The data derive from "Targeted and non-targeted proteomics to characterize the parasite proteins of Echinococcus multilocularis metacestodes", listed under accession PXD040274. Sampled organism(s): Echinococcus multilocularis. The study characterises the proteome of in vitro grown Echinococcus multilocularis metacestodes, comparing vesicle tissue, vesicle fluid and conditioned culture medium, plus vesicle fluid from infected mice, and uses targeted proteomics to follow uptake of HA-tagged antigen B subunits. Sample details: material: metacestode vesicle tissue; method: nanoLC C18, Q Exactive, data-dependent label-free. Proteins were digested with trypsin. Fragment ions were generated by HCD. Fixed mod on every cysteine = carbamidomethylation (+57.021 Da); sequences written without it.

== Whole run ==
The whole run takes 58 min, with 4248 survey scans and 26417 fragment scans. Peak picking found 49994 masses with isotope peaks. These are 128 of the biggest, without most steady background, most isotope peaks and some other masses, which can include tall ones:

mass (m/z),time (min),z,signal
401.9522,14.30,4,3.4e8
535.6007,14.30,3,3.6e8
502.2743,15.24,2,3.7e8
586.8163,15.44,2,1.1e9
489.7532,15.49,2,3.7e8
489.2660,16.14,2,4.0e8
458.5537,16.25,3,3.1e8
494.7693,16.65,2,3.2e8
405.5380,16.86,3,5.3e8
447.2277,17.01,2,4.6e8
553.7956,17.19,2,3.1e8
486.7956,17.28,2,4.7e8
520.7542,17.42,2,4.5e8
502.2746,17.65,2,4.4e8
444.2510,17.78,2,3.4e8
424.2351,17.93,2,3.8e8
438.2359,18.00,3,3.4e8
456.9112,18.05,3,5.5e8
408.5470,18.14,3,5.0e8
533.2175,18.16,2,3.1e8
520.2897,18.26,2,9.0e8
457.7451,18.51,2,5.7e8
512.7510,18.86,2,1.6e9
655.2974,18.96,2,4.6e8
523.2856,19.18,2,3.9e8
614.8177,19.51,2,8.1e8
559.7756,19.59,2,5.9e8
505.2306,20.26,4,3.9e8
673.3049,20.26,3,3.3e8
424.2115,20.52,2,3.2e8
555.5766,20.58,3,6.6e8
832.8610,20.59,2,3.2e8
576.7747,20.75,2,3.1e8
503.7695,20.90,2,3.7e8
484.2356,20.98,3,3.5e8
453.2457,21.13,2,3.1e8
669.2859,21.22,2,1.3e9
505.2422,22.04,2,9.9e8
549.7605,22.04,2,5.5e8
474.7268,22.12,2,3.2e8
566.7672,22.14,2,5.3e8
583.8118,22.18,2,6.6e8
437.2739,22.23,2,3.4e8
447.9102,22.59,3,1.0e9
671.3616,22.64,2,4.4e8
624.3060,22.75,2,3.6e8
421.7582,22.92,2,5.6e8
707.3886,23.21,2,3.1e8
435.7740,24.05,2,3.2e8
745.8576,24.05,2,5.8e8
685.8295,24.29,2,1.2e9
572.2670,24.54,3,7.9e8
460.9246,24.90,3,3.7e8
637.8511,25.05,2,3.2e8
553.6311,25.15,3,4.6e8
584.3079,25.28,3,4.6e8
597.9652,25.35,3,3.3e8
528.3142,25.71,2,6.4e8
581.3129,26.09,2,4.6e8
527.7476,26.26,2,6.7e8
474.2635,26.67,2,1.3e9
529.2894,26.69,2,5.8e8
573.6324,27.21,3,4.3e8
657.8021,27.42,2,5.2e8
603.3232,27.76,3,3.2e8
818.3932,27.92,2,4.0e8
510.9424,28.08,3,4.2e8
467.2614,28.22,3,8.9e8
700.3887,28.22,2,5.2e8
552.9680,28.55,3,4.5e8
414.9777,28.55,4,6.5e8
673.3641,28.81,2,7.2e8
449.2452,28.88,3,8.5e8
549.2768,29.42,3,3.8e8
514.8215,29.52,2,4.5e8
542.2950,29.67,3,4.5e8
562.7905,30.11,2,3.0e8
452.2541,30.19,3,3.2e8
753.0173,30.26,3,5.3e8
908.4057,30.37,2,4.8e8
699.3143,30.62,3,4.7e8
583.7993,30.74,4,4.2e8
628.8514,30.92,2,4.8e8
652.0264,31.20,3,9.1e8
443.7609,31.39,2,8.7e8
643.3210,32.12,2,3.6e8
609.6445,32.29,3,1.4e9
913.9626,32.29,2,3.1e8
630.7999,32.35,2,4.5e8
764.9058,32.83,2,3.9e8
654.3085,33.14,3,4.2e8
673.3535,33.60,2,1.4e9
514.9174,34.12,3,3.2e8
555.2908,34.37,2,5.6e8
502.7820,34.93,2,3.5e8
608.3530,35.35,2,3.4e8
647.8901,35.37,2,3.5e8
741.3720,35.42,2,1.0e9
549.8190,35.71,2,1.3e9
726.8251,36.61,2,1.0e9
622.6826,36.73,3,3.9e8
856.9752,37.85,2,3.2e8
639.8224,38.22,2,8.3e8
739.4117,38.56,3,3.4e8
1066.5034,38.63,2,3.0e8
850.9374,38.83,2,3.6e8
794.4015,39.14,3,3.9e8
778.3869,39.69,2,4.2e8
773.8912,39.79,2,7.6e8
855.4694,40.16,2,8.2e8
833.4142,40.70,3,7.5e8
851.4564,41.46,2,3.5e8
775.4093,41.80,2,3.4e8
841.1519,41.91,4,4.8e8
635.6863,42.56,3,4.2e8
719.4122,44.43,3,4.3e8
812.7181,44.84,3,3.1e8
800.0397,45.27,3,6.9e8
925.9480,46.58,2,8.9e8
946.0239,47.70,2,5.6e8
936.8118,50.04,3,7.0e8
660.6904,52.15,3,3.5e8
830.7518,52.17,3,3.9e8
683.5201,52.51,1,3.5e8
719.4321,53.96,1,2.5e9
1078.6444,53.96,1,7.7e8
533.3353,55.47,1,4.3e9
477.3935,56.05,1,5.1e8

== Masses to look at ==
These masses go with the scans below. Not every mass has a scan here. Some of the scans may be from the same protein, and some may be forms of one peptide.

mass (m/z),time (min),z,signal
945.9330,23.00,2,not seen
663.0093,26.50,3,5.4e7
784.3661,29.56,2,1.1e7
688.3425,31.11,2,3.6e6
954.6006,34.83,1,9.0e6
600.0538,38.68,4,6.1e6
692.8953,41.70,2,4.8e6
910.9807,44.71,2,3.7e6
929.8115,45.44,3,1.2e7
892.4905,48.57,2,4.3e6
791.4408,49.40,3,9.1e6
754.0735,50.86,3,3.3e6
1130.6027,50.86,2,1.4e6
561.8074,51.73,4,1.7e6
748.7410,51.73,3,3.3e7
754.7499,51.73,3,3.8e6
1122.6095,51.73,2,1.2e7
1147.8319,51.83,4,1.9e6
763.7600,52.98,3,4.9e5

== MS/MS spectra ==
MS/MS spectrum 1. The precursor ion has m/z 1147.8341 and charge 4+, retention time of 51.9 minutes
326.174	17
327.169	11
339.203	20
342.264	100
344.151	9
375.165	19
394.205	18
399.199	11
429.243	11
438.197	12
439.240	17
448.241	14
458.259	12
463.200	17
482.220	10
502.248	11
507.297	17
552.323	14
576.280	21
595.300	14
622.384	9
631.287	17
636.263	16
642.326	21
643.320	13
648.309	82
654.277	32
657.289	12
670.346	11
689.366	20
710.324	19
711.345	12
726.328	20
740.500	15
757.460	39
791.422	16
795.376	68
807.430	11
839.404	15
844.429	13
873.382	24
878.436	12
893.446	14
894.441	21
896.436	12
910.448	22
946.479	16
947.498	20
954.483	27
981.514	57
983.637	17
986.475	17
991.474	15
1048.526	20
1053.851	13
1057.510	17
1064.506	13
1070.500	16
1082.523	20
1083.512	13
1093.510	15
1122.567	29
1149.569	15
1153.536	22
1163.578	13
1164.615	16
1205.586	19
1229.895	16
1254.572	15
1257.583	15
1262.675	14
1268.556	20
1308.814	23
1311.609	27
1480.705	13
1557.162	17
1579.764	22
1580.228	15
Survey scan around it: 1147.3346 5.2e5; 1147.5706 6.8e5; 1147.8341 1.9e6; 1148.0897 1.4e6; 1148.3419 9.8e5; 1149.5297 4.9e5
Proposed sequence: no peptide assigned

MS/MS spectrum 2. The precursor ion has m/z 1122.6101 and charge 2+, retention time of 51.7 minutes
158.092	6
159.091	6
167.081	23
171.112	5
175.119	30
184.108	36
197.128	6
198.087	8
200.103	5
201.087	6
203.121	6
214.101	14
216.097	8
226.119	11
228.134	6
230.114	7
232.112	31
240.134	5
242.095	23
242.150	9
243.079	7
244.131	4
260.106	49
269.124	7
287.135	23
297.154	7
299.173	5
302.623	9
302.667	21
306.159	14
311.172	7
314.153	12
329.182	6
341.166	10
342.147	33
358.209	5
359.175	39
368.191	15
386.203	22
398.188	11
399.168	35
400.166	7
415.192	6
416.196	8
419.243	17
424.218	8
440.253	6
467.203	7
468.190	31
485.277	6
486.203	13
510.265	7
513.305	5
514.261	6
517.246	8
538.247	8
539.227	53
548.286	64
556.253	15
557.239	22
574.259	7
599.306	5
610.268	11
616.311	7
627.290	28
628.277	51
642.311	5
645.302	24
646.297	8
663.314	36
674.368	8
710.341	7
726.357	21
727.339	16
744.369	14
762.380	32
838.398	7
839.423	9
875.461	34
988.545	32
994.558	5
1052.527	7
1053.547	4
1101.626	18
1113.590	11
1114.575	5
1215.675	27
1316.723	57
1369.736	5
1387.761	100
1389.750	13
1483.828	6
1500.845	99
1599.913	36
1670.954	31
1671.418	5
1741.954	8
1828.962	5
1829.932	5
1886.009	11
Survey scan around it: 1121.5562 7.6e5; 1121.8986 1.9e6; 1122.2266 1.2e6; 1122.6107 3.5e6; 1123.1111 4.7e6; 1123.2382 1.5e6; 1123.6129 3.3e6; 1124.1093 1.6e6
Proposed sequence: QMVGSAAVIATNLLLVDEIMR
ID confidence: 0.99
Source protein: T complex protein 1 subunit zeta (EmuJ_000140900, A0A077RCZ4)
Fragment ions: 175.119 (y1); 306.159 (y2); 419.243 (y3); 548.286 (y4); 663.314 (y5); 762.380 (y6); 875.461 (y7); 988.545 (y8); 1101.626 (y9); 1215.675 (y10); 1316.723 (y11); 1387.761 (y12); 1500.845 (y13); 1599.913 (y14); 1670.954 (y15); 260.106 (b2); 359.175 (b3); 416.196 (b4); 574.259 (b6); 645.302 (b7); 744.369 (b8); 158.092 (y1-17); 1483.828 (y13-17); 242.095 (b2-18); 243.079 (b2-17); 341.166 (b3-18); 342.147 (b3-17); 398.188 (b4-18); 399.168 (b4-17); 486.203 (b5-17); 556.253 (b6-18); 557.239 (b6-17); 627.290 (b7-18); 628.277 (b7-17); 726.357 (b8-18); 727.339 (b8-17); 232.112 (a2); 171.112 (int(AV)); 198.087 (int(TN-18)); 216.097 (int(TN)); 226.119 (int(VGS-18)); 228.134 (int(NL)); 230.114 (int(SAA)); 242.150 (int(AAV)); 244.131 (int(VGS)); 269.124 (int(ATN-18)); 287.135 (int(ATN)); 311.172 (int(TNL-18)); 329.182 (int(TNL))

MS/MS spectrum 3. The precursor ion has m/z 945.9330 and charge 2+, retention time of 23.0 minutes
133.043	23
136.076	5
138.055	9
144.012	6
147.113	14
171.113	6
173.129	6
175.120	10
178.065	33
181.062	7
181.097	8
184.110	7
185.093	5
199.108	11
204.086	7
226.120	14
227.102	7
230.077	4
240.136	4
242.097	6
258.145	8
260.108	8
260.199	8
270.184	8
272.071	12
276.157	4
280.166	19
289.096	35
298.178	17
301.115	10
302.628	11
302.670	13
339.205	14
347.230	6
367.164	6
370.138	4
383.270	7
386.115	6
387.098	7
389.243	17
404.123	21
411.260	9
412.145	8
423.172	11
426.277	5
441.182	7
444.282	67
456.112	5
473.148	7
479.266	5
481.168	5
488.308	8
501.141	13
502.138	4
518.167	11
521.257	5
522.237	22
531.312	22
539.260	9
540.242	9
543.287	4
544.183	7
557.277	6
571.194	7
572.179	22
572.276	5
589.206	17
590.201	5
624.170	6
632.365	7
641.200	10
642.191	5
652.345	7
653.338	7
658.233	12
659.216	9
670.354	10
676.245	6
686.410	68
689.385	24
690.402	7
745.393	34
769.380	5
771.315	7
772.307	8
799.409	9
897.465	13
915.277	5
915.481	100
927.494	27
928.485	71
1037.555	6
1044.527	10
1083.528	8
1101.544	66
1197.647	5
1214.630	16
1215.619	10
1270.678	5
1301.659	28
Proposed sequence: CQDNASIGEPEGTSPSLK via the M+1 peak
ID confidence: 0.99
Source protein: Protein FAM91A1 (EmuJ_000747500, A0A068Y5Z3)
Fragment ions: 147.113 (y1); 260.199 (y2); 347.230 (y3); 444.282 (y4); 531.312 (y5); 632.365 (y6); 689.385 (y7); 915.481 (y9); 1044.527 (y10); 1101.544 (y11); 1214.630 (y12); 1301.659 (y13); 289.096 (b2); 404.123 (b3); 518.167 (b4); 589.206 (b5); 676.245 (b6); 426.277 (y4-18); 897.465 (y9-18); 1083.528 (y11-18); 272.071 (b2-17); 386.115 (b3-18); 387.098 (b3-17); 501.141 (b4-17); 571.194 (b5-18); 572.179 (b5-17); 658.233 (b6-18); 659.216 (b6-17); 771.315 (b7-18); 133.043 (a1); 171.113 (int(IG)); 185.093 (int(SP)); 199.108 (int(EP-28)); 227.102 (int(EP)); 230.077 (int(DN)); 240.136 (int(SIG-18)); 258.145 (int(SIG)); 280.166 (int(PSL-18)); 298.178 (int(PSL)); 301.115 (int(DNA))

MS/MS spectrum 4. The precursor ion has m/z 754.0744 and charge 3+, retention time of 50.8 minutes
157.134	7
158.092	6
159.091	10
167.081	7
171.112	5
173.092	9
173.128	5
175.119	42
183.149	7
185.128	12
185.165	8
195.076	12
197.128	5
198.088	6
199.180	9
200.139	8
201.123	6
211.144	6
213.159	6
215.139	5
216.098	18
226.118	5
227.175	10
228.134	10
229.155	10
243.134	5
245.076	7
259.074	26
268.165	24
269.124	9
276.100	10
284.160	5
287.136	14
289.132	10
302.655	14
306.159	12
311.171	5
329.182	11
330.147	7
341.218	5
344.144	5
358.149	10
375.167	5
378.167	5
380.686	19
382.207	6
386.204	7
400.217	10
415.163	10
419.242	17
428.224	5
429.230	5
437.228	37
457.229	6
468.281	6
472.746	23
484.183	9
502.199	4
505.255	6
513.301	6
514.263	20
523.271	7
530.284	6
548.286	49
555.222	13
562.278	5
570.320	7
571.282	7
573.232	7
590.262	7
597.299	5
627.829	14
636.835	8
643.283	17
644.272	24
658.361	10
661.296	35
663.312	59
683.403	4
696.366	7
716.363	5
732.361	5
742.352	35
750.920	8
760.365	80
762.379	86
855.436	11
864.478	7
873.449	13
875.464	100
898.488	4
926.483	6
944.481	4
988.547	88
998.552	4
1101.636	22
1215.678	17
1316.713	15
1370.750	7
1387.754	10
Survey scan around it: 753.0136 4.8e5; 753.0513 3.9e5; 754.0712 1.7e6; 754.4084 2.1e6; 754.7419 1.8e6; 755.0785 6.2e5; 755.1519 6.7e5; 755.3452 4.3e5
Compared with scan 2, this peptide measures about 16.00 Da heavier. Recurring here: that scan's y5, y6, y7, y8, y9, y10, y11 and y12. Moved by the same mass: that scan's b2 to 276.100, b3 to 375.167, b6 to 590.262, b7 to 661.296, b8 to 760.365.
Proposed sequence: QM(+15.99)VGSAAVIATNLLLVDEIMR
ID confidence: 0.99
Source protein: T complex protein 1 subunit zeta (EmuJ_000140900, A0A077RCZ4)
Fragment ions: 175.119 (y1); 306.159 (y2); 419.242 (y3); 548.286 (y4); 663.312 (y5); 762.379 (y6); 875.464 (y7); 988.547 (y8); 1101.636 (y9); 1215.678 (y10); 1316.713 (y11); 1387.754 (y12); 750.920 (y13^2); 276.100 (b2); 375.167 (b3); 590.262 (b6); 661.296 (b7); 760.365 (b8); 873.449 (b9); 944.481 (b10); 158.092 (y1-17); 289.132 (y2-17); 429.230 (y7-18^2); 259.074 (b2-17); 311.171 (b3-64); 415.163 (b4-17); 502.199 (b5-17); 573.232 (b6-17); 597.299 (b7-64); 643.283 (b7-18); 644.272 (b7-17); 696.366 (b8-64); 742.352 (b8-18); 855.436 (b9-18); 926.483 (b10-18); 157.134 (int(IA-28)); 171.112 (int(AV)); 173.092 (int(AT)); 185.128 (int(IA)); 185.165 (int(VI-28)); 198.088 (int(TN-18)); 199.180 (int(LL-28)); 200.139 (int(NL-28)); 213.159 (int(VI)); 215.139 (int(EI-28)); 216.098 (int(TN)); 227.175 (int(LL)); 228.134 (int(NL)); 243.134 (int(EI)); 245.076 (int(DE)); 269.124 (int(ATN-18)); 287.136 (int(ATN)); 329.182 (int(TNL)); 341.218 (int(NLL)); 344.144 (int(VDE)); 400.217 (int(IATN)); 457.229 (int(LVDE))

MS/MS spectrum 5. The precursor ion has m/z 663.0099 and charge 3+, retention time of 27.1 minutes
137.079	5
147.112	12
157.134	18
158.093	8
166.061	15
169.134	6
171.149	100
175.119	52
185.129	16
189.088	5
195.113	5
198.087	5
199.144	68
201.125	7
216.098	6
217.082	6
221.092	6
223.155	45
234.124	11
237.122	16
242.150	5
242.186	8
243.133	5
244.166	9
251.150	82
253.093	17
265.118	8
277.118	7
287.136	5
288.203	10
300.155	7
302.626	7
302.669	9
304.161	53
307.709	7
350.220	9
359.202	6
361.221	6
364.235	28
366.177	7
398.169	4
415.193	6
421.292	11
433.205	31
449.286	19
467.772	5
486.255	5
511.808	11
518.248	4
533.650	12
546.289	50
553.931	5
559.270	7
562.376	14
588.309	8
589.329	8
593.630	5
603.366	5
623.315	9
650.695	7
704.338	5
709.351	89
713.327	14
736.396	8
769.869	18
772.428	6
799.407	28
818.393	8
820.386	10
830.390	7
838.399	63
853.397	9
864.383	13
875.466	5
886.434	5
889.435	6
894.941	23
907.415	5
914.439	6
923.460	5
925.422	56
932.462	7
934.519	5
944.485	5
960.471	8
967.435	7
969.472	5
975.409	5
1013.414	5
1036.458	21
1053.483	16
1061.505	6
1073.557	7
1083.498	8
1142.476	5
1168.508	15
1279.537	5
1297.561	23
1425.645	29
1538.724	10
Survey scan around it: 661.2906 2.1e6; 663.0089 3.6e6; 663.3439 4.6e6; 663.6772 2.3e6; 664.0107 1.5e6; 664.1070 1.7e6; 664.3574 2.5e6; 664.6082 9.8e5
Proposed sequence: no confident match

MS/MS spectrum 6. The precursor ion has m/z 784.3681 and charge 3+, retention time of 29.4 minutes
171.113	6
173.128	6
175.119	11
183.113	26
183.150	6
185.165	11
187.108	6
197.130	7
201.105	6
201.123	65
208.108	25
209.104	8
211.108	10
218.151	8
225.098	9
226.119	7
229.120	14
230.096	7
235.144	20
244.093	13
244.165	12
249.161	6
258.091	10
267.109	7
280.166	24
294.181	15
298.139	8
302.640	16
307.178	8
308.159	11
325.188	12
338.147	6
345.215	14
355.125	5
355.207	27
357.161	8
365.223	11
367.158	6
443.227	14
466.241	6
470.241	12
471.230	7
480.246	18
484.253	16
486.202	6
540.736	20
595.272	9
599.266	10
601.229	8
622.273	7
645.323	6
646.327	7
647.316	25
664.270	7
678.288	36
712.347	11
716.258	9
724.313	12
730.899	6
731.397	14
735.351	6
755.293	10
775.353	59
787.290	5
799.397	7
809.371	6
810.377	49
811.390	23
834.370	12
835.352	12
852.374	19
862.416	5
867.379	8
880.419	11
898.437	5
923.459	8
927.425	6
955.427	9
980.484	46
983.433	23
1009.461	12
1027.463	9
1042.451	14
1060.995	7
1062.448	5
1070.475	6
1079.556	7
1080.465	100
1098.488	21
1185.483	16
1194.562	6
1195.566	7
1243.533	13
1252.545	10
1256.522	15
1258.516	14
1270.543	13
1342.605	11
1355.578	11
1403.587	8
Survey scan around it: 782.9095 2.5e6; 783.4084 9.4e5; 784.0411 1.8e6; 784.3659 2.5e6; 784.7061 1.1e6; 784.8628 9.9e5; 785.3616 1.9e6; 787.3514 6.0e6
Proposed sequence: EVSSLSHSAEQDVGIYYEHAK via the M+2 peak
ID confidence: 0.85
Source protein: Protein FAM91A1 (EmuJ_000747500, A0A068Y5Z3)
Fragment ions: 218.151 (y2); 355.207 (y3); 484.253 (y4); 647.316 (y5); 810.377 (y6); 923.459 (y7); 980.484 (y8); 1079.556 (y9); 1194.562 (y10); 1060.995 (y19^2); 229.120 (b2); 898.437 (b9); 1027.463 (b10); 1270.543 (b12); 466.241 (y4-18); 211.108 (b2-18); 298.139 (b3-18); 809.371 (b8-18); 880.419 (b9-18); 1009.461 (b10-18); 1252.545 (b12-18); 201.123 (a2); 338.147 (int(EHA)); 1195.566 (y10 13C)

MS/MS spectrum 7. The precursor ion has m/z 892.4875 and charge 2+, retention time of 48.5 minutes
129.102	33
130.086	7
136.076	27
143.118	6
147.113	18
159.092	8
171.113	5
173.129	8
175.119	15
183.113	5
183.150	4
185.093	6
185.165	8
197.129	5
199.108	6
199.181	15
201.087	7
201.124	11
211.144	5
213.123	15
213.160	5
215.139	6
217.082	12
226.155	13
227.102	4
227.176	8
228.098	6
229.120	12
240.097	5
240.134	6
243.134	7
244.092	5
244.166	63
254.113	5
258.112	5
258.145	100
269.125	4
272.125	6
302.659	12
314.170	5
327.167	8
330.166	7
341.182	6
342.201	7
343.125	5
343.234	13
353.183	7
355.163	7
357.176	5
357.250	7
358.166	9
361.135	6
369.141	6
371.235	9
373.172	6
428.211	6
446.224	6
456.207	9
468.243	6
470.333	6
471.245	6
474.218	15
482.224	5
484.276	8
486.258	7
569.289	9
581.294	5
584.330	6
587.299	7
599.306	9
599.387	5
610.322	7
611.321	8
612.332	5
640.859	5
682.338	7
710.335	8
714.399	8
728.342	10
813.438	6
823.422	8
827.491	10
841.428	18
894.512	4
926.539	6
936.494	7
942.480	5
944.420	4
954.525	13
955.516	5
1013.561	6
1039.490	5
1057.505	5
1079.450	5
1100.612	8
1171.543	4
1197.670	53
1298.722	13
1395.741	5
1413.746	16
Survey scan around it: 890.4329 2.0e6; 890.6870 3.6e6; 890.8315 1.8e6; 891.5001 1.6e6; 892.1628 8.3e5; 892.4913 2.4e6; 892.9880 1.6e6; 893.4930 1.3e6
Proposed sequence: SGLIDTPSSVLDELLPK
ID confidence: 0.99
Source protein: Protein FAM91A1 (EmuJ_000747500, A0A068Y5Z3)
Fragment ions: 147.113 (y1); 244.166 (y2); 357.250 (y3); 470.333 (y4); 599.387 (y5); 714.399 (y6); 827.491 (y7); 926.539 (y8); 1100.612 (y10); 1197.670 (y11); 1298.722 (y12); 1413.746 (y13); 258.145 (b3); 371.235 (b4); 486.258 (b5); 587.299 (b6); 129.102 (y1-18); 130.086 (y1-17); 226.155 (y2-18); 640.859 (y12-18^2); 1395.741 (y13-18); 240.134 (b3-18); 468.243 (b5-18); 569.289 (b6-18); 343.234 (a4); 254.113 (int(PSS-18)); 272.125 (int(PSS)); 330.166 (int(IDT)); 342.201 (int(LID)); 373.172 (int(TPSS)); 471.245 (int(LDEL)); 484.276 (int(PSSVL)); 599.306 (int(PSSVLD))

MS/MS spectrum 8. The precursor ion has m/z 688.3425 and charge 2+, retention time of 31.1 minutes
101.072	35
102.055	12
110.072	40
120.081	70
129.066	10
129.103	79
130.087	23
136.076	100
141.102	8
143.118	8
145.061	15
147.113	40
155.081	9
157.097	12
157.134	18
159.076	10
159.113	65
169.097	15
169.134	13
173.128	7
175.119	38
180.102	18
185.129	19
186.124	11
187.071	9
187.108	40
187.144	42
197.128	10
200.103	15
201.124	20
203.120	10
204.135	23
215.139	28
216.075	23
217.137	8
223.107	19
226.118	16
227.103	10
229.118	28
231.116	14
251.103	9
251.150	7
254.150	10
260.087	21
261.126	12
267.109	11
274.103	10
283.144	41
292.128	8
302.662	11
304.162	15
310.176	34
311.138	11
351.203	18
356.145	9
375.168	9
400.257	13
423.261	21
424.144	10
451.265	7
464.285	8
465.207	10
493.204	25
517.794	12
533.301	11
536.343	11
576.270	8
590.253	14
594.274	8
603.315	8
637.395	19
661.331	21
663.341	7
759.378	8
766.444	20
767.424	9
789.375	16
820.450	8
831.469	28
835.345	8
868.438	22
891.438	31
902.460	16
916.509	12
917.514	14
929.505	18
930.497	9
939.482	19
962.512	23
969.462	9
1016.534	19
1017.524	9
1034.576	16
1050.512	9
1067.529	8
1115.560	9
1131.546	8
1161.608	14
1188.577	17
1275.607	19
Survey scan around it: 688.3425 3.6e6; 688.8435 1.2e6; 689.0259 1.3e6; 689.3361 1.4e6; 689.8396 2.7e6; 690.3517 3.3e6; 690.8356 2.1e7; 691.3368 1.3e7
Proposed sequence: VSGDSYETLLYK via the M+1 peak
ID confidence: 0.99
Source protein: Protein FAM91A1 (EmuJ_000747500, A0A068Y5Z3)
Fragment ions: 147.113 (y1); 310.176 (y2); 423.261 (y3); 536.343 (y4); 637.395 (y5); 766.444 (y6); 929.505 (y7); 1016.534 (y8); 1131.546 (y9); 1188.577 (y10); 1275.607 (y11); 187.108 (b2); 129.103 (y1-18); 130.087 (y1-17); 169.097 (b2-18); 226.118 (b3-18); 159.113 (a2); 260.087 (int(SGD)); 102.055 (immonium E); 136.076 (immonium Y)

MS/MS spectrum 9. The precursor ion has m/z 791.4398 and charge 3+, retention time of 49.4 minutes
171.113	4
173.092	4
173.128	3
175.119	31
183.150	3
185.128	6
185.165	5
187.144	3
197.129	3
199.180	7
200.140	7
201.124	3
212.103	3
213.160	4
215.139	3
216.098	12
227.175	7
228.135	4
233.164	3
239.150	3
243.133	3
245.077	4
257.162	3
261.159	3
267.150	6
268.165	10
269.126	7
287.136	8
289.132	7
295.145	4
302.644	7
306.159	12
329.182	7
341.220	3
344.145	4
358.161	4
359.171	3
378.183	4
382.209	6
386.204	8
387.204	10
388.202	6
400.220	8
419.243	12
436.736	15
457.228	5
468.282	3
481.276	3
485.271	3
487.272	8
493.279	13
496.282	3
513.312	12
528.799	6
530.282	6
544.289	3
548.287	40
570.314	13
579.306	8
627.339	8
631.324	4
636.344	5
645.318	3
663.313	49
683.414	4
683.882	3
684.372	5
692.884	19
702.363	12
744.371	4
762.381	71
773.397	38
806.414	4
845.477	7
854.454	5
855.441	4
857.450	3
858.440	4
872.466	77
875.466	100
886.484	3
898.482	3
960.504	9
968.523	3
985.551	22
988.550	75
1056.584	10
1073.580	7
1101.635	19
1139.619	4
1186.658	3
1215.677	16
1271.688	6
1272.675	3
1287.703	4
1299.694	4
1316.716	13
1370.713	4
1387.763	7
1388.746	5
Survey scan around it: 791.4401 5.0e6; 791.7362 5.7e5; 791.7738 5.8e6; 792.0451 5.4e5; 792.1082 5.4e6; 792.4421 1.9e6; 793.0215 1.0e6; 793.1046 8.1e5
Relative to scan 2, this peptide measures about 128.09 Da heavier. The peaks in common include that scan's y5, y6, y7, y8, y9, y10, y11 and y12. Moved by the same mass: that scan's b2 to 388.202 (b3 here), b3 to 487.272 (b4 here), b4 to 544.289 (b5 here), b6 to 702.363 (b7 here), b7 to 773.397 (b8 here).
Proposed sequence: KQMVGSAAVIATNLLLVDEIMR
ID confidence: 0.99
Source protein: T complex protein 1 subunit zeta (EmuJ_000140900, A0A077RCZ4)
Fragment ions: 175.119 (y1); 306.159 (y2); 419.243 (y3); 548.287 (y4); 663.313 (y5); 762.381 (y6); 875.466 (y7); 988.550 (y8); 1101.635 (y9); 1215.677 (y10); 1316.716 (y11); 1387.763 (y12); 257.162 (b2); 388.202 (b3); 487.272 (b4); 544.289 (b5); 631.324 (b6); 702.363 (b7); 773.397 (b8); 387.204 (b8^2); 872.466 (b9); 436.736 (b9^2); 985.551 (b10); 493.279 (b10^2); 1056.584 (b11); 528.799 (b11^2); 1271.688 (b13); 636.344 (b13^2); 692.884 (b14^2); 289.132 (y2-17); 744.371 (y6-18); 857.450 (y7-18); 858.440 (y7-17); 1299.694 (y11-17); 239.150 (b2-18); 854.454 (b9-18); 855.441 (b9-17); 968.523 (b10-17); 1139.619 (b12-18); 570.314 (b12-18^2); 627.339 (b13-18^2); 683.882 (b14-18^2); 684.372 (b14-17^2); 1186.658 (precursor^2); 171.113 (int(AV)); 173.092 (int(AT)); 185.128 (int(IA)); 185.165 (int(VI-28)); 199.180 (int(LL-28)); 200.140 (int(NL-28)); 213.160 (int(VI)); 215.139 (int(EI-28)); 216.098 (int(TN)); 227.175 (int(LL)); 228.135 (int(NL)); 243.133 (int(EI)); 245.077 (int(DE)); 269.126 (int(ATN-18)); 287.136 (int(ATN)); 329.182 (int(TNL)); 341.220 (int(NLL)); 344.145 (int(VDE)); 358.161 (int(DEI)); 400.220 (int(IATN)); 457.228 (int(LVDE))

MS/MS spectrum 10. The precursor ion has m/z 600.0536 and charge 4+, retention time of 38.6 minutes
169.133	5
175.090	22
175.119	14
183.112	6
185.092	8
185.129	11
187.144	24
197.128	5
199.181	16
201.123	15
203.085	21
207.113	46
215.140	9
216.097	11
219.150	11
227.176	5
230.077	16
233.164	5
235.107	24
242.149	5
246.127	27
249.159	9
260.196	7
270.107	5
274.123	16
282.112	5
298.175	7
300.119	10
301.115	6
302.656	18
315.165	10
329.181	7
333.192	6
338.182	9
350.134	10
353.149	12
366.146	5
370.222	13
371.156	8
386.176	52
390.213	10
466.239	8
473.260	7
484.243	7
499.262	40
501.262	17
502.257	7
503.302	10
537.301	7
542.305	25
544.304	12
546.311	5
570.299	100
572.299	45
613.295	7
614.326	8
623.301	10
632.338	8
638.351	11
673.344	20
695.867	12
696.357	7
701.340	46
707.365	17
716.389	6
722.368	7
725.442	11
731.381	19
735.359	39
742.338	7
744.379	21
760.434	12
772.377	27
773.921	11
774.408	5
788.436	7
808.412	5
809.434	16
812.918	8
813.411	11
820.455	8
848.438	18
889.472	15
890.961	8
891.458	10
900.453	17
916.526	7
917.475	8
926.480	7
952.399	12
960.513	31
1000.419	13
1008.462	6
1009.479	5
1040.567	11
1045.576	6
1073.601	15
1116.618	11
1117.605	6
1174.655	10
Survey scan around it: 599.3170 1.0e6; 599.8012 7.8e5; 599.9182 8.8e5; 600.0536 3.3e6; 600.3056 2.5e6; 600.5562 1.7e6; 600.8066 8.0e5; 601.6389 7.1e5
Proposed sequence: RGGDIAMAYADTTLAEKELGWK via the M+1 peak
ID confidence: 0.90
Source protein: UDP-glucose 4-epimerase (EmuJ_000984800, A0A068YIL7)
Fragment ions: 333.192 (y2); 390.213 (y3); 503.302 (y4); 632.338 (y5); 760.434 (y6); 889.472 (y7); 960.513 (y8); 1073.601 (y9); 537.301 (y9^2); 1174.655 (y10); 638.351 (y11^2); 695.867 (y12^2); 731.381 (y13^2); 812.918 (y14^2); 848.438 (y15^2); 386.176 (b4); 499.262 (b5); 570.299 (b6); 701.340 (b7); 772.377 (b8); 614.326 (y5-18); 722.368 (y13-18^2); 542.305 (a6); 673.344 (a7); 744.379 (a8); 230.077 (int(GGD)); 274.123 (int(AMA)); 329.181 (int(AEK)); 350.134 (int(YAD)); 366.146 (int(MAY))

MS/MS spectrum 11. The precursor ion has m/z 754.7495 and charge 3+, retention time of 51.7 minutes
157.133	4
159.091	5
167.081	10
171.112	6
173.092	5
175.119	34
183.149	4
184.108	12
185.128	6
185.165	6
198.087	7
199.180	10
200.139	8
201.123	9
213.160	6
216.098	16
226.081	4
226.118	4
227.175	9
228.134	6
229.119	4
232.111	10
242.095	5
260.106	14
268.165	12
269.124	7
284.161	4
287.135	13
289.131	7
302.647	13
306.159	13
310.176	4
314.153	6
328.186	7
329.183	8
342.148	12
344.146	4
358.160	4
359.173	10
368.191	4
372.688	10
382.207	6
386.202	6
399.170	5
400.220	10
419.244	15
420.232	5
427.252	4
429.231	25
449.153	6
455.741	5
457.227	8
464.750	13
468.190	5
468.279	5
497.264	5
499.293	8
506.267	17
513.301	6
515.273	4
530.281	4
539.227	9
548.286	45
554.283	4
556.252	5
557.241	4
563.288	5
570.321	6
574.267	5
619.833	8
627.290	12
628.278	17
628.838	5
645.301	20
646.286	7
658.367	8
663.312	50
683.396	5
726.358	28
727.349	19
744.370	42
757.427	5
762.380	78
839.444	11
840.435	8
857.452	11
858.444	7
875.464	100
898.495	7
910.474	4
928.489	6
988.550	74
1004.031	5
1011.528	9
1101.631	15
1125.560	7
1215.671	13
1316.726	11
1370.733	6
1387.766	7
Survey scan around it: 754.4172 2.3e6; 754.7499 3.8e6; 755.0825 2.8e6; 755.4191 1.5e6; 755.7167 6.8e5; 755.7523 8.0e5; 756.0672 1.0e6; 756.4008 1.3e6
Proposed sequence: QMVGSAAVIATNLLLVDEIM(+15.99)R via the M+2 peak
ID confidence: 0.85
Source protein: T complex protein 1 subunit zeta (EmuJ_000140900, A0A077RCZ4)
Fragment ions: 175.119 (y1); 260.106 (b2); 359.173 (b3); 574.267 (b6); 645.301 (b7); 744.370 (b8); 857.452 (b9); 928.489 (b10); 242.095 (b2-18); 342.148 (b3-17); 399.170 (b4-17); 556.252 (b6-18); 557.241 (b6-17); 627.290 (b7-18); 628.278 (b7-17); 726.358 (b8-18); 727.349 (b8-17); 839.444 (b9-18); 840.435 (b9-17); 910.474 (b10-18); 1011.528 (b11-18); 1125.560 (b12-18); 232.111 (a2); 198.087 (int(GSA-18)); 216.098 (int(GSA)); 269.124 (int(ATN-18)); 287.135 (int(ATN)); 328.186 (int(LVD)); 329.183 (int(TNL)); 344.146 (int(VDE)); 358.160 (int(DEI)); 400.220 (int(IATN)); 457.227 (int(LVDE))

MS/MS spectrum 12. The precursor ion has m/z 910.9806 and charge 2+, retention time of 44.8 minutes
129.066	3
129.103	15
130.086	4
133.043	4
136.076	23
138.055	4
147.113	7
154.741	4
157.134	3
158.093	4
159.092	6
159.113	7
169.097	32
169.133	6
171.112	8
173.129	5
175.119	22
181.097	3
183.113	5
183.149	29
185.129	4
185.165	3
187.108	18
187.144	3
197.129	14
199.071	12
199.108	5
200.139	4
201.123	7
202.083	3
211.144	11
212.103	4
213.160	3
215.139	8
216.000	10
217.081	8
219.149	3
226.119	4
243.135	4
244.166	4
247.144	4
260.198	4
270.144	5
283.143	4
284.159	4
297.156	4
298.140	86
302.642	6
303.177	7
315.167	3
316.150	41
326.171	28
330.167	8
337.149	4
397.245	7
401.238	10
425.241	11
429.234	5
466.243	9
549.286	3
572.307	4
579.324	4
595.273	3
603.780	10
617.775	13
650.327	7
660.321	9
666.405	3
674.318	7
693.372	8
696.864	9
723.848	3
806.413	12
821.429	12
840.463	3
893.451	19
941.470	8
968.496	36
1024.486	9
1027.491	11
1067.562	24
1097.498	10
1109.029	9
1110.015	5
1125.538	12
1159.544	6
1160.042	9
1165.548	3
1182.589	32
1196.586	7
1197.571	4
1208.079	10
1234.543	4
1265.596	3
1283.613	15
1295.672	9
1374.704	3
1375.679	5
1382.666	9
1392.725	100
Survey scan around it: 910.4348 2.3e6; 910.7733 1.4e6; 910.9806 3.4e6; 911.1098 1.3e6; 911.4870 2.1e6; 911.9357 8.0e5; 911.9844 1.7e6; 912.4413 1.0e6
Proposed sequence: VSEIPIDVFQNLYQR
ID confidence: 0.99
Source protein: Protein FAM91A1 (EmuJ_000747500, A0A068Y5Z3)
Fragment ions: 175.119 (y1); 303.177 (y2); 466.243 (y3); 579.324 (y4); 693.372 (y5); 821.429 (y6); 968.496 (y7); 1067.562 (y8); 1182.589 (y9); 1295.672 (y10); 1392.725 (y11); 696.864 (y11^2); 187.108 (b2); 316.150 (b3); 429.234 (b4); 158.093 (y1-17); 1374.704 (y11-18); 169.097 (b2-18); 298.140 (b3-18); 159.113 (a2); 401.238 (a4); 183.149 (int(IP-28)); 199.071 (int(SE-18)); 211.144 (int(IP)); 215.139 (int(EI-28)); 217.081 (int(SE)); 219.149 (int(VF-28)); 243.135 (int(EI)); 247.144 (int(VF)); 326.171 (int(PID)); 330.167 (int(SEI)); 425.241 (int(PIDV)); 572.307 (int(PIDVF)); 136.076 (immonium Y)

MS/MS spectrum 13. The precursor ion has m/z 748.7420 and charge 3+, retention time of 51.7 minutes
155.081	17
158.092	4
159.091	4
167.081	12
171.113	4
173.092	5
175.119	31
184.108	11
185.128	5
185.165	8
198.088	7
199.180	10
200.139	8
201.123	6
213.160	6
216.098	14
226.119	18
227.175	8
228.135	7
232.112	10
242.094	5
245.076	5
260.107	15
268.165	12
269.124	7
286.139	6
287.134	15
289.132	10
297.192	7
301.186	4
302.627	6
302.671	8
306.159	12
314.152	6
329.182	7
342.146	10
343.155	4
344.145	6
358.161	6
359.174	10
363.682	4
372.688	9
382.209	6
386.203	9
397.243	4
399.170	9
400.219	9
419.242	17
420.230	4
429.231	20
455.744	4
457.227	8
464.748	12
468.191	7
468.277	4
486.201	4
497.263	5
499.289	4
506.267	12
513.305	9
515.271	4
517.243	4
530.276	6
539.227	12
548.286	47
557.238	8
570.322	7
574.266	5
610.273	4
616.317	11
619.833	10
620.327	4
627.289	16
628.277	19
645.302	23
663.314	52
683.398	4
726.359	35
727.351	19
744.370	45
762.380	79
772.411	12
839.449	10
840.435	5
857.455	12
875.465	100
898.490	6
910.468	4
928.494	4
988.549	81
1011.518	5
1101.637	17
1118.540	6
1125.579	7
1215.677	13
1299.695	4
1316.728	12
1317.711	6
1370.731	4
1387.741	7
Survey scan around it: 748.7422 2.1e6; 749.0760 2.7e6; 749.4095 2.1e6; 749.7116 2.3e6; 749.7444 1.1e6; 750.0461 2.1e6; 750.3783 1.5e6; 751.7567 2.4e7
The same neutral mass as scan 2, in a different charge state and at about the same time. Recurring here: scan 2's y4, y5, y6, y7, y8, y9, y10 and y11.
Proposed sequence: QMVGSAAVIATNLLLVDEIMR
ID confidence: 0.99
Source protein: T complex protein 1 subunit zeta (EmuJ_000140900, A0A077RCZ4)
Fragment ions: 175.119 (y1); 306.159 (y2); 419.242 (y3); 548.286 (y4); 663.314 (y5); 762.380 (y6); 875.465 (y7); 988.549 (y8); 1101.637 (y9); 1215.677 (y10); 1316.728 (y11); 260.107 (b2); 359.174 (b3); 574.266 (b6); 645.302 (b7); 744.370 (b8); 857.455 (b9); 928.494 (b10); 158.092 (y1-17); 289.132 (y2-17); 530.276 (y4-18); 372.688 (y6-18^2); 429.231 (y7-18^2); 1299.695 (y11-17); 1370.731 (y12-17); 242.094 (b2-18); 342.146 (b3-17); 399.170 (b4-17); 486.201 (b5-17); 557.238 (b6-17); 627.289 (b7-18); 628.277 (b7-17); 726.359 (b8-18); 727.351 (b8-17); 839.449 (b9-18); 840.435 (b9-17); 1125.579 (b12-18); 232.112 (a2); 155.081 (int(AT-18)); 171.113 (int(AV)); 173.092 (int(AT)); 185.128 (int(IA)); 185.165 (int(VI-28)); 198.088 (int(TN-18)); 199.180 (int(LL-28)); 200.139 (int(NL-28)); 213.160 (int(VI)); 216.098 (int(TN)); 227.175 (int(LL)); 228.135 (int(NL)); 245.076 (int(DE)); 269.124 (int(ATN-18)); 287.134 (int(ATN)); 329.182 (int(TNL)); 344.145 (int(VDE)); 358.161 (int(DEI)); 400.219 (int(IATN)); 457.227 (int(LVDE))

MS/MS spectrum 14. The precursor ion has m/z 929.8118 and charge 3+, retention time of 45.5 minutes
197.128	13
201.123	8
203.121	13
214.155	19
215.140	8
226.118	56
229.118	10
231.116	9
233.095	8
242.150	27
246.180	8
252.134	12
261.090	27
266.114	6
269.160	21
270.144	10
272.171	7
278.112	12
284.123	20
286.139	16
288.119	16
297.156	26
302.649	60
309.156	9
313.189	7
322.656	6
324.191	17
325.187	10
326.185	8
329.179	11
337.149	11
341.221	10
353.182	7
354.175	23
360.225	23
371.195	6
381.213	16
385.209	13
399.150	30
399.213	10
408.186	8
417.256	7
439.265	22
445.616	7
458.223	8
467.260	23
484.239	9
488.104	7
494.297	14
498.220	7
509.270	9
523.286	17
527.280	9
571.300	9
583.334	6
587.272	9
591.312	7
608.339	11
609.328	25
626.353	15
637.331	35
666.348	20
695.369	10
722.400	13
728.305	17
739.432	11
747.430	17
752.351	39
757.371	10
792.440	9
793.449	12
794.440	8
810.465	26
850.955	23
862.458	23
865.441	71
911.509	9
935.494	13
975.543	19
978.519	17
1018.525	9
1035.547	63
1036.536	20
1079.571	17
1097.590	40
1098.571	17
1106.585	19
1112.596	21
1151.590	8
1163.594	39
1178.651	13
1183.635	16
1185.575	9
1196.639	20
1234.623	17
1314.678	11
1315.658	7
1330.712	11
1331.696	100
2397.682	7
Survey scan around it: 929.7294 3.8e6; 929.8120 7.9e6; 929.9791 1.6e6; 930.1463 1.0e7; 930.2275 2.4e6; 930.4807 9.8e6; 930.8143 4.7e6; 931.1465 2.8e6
Proposed sequence: QLVGLDLATGEVMEPAGAGILDNYNVK
ID confidence: 0.99
Source protein: T complex protein 1 subunit zeta (EmuJ_000140900, A0A077RCZ4)
Fragment ions: 246.180 (y2); 360.225 (y3); 523.286 (y4); 637.331 (y5); 752.351 (y6); 865.441 (y7); 978.519 (y8); 1035.547 (y9); 1106.585 (y10); 1163.594 (y11); 1234.623 (y12); 1331.696 (y13); 666.348 (y13^2); 242.150 (b2); 341.221 (b3); 626.353 (b6); 739.432 (b7); 810.465 (b8); 911.509 (b9); 1097.590 (b11); 1196.639 (b12); 1018.525 (y9-17); 509.270 (y9-18^2); 1314.678 (y13-17); 324.191 (b3-17); 381.213 (b4-17); 494.297 (b5-17); 608.339 (b6-18); 609.328 (b6-17); 722.400 (b7-17); 793.449 (b8-17); 1079.571 (b11-18); 1178.651 (b12-18); 214.155 (a2); 201.123 (int(LD-28)); 203.121 (int(VM-28)); 226.118 (int(PAG)); 229.118 (int(LD)); 231.116 (int(VM)); 233.095 (int(ME-28)); 261.090 (int(ME)); 278.112 (int(NY)); 286.139 (int(GLD)); 288.119 (int(TGE)); 297.156 (int(PAGA)); 354.175 (int(PAGAG)); 385.209 (int(VGLD)); 467.260 (int(PAGAGI))

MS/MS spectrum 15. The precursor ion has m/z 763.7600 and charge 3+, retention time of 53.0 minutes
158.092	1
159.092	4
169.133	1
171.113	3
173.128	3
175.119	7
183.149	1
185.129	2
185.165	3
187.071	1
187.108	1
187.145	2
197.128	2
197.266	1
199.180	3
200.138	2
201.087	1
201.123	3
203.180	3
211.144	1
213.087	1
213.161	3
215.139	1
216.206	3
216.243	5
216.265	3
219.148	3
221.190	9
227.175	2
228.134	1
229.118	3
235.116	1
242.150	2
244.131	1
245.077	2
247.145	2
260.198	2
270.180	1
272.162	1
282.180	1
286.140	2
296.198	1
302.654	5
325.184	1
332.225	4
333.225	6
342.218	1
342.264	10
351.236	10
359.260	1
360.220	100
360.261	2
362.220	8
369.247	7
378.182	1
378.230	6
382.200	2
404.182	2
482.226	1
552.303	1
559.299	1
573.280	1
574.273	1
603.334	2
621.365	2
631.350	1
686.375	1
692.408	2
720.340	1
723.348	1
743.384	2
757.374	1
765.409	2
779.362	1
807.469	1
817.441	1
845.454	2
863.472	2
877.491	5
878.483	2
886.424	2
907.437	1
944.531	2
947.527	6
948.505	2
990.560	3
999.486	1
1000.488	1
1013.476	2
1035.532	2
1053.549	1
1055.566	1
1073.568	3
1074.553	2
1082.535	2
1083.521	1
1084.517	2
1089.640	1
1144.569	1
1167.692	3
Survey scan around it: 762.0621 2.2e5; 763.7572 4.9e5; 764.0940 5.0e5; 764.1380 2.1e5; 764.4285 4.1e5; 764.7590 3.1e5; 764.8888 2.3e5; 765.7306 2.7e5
Proposed sequence: QLAADLGVGLDFVINAASLFVR
ID confidence: 0.90
Source protein: Protein FAM91A1 (EmuJ_000747500, A0A068Y5Z3)
Fragment ions: 175.119 (y1); 621.365 (y5); 692.408 (y6); 877.491 (y8); 990.560 (y9); 1089.640 (y10); 242.150 (b2); 1053.549 (b11); 158.092 (y1-17); 944.531 (y18-18^2); 482.226 (b5-17); 1035.532 (b11-18)

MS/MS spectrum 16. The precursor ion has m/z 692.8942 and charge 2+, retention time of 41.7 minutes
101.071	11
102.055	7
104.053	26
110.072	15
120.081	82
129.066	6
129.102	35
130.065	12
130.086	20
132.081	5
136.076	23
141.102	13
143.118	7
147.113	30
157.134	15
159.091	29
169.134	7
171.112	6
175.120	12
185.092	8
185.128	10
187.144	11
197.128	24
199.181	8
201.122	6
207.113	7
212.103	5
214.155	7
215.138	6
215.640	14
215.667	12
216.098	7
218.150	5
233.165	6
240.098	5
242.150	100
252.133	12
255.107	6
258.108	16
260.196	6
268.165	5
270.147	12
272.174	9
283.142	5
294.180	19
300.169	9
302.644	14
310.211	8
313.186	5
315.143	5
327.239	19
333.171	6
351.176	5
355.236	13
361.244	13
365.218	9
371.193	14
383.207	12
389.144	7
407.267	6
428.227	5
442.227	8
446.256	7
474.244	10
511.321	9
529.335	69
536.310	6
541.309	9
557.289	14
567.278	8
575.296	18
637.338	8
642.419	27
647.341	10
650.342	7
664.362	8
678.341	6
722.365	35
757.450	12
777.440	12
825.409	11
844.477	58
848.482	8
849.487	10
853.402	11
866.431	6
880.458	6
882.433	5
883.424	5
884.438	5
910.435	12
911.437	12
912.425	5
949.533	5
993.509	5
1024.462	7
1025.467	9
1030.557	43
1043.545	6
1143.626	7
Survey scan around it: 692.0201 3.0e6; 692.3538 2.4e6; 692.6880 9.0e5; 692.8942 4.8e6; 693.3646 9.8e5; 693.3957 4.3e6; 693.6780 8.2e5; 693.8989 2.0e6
Proposed sequence: AGLLWSDLPATIK
ID confidence: 0.99
Source protein: Protein FAM91A1 (EmuJ_000747500, A0A068Y5Z3)
Fragment ions: 147.113 (y1); 260.196 (y2); 361.244 (y3); 529.335 (y5); 642.419 (y6); 757.450 (y7); 844.477 (y8); 1030.557 (y9); 129.066 (b2); 242.150 (b3); 355.236 (b4); 541.309 (b5); 129.102 (y1-18); 130.086 (y1-17); 511.321 (y5-18); 101.071 (a2); 214.155 (a3); 327.239 (a4); 252.133 (int(PAT-18)); 270.147 (int(PAT)); 389.144 (int(WSD)); 159.091 (immonium W)

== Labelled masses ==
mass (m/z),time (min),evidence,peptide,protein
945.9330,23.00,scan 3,CQDNASIGEPEGTSPSLK via the M+1 peak,Protein FAM91A1 (A0A068Y5Z3)
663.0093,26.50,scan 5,unlabelled,-
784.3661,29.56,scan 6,EVSSLSHSAEQDVGIYYEHAK via the M+2 peak,Protein FAM91A1 (A0A068Y5Z3)
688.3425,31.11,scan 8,VSGDSYETLLYK via the M+1 peak,Protein FAM91A1 (A0A068Y5Z3)
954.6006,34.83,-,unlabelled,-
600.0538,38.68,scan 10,RGGDIAMAYADTTLAEKELGWK via the M+1 peak,UDP-glucose 4-epimerase (A0A068YIL7)
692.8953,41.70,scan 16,AGLLWSDLPATIK,Protein FAM91A1 (A0A068Y5Z3)
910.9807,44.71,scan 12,VSEIPIDVFQNLYQR,Protein FAM91A1 (A0A068Y5Z3)
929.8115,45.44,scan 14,QLVGLDLATGEVMEPAGAGILDNYNVK,T complex protein 1 subunit zeta (A0A077RCZ4)
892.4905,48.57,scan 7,SGLIDTPSSVLDELLPK,Protein FAM91A1 (A0A068Y5Z3)
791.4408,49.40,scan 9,KQMVGSAAVIATNLLLVDEIMR,T complex protein 1 subunit zeta (A0A077RCZ4)
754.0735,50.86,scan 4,QM(+15.99)VGSAAVIATNLLLVDEIMR,T complex protein 1 subunit zeta (A0A077RCZ4)
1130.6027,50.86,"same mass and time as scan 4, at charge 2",QM(+15.99)VGSAAVIATNLLLVDEIMR,T complex protein 1 subunit zeta (A0A077RCZ4)
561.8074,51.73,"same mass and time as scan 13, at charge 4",QMVGSAAVIATNLLLVDEIMR,T complex protein 1 subunit zeta (A0A077RCZ4)
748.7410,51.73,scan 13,QMVGSAAVIATNLLLVDEIMR,T complex protein 1 subunit zeta (A0A077RCZ4)
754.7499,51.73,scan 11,QMVGSAAVIATNLLLVDEIM(+15.99)R via the M+2 peak,T complex protein 1 subunit zeta (A0A077RCZ4)
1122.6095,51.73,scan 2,QMVGSAAVIATNLLLVDEIMR,T complex protein 1 subunit zeta (A0A077RCZ4)
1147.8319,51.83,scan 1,unlabelled,-
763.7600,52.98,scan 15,QLAADLGVGLDFVINAASLFVR,Protein FAM91A1 (A0A068Y5Z3)

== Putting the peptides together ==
- Scans 2, 4, 9, 11, 13 and 14: 3 peptides of T complex protein 1 subunit zeta (EmuJ_000140900, A0A077RCZ4). These scans cover residues 491-539 of its 547 residues.
- Scans 3, 6, 7, 8, 12, 15 and 16: 7 peptides of Protein FAM91A1 (EmuJ_000747500, A0A068Y5Z3). These scans cover residues 10-22, 149-165, 221-235, 263-274, 287-308, 327-344 and 393-413 of its 797 residues.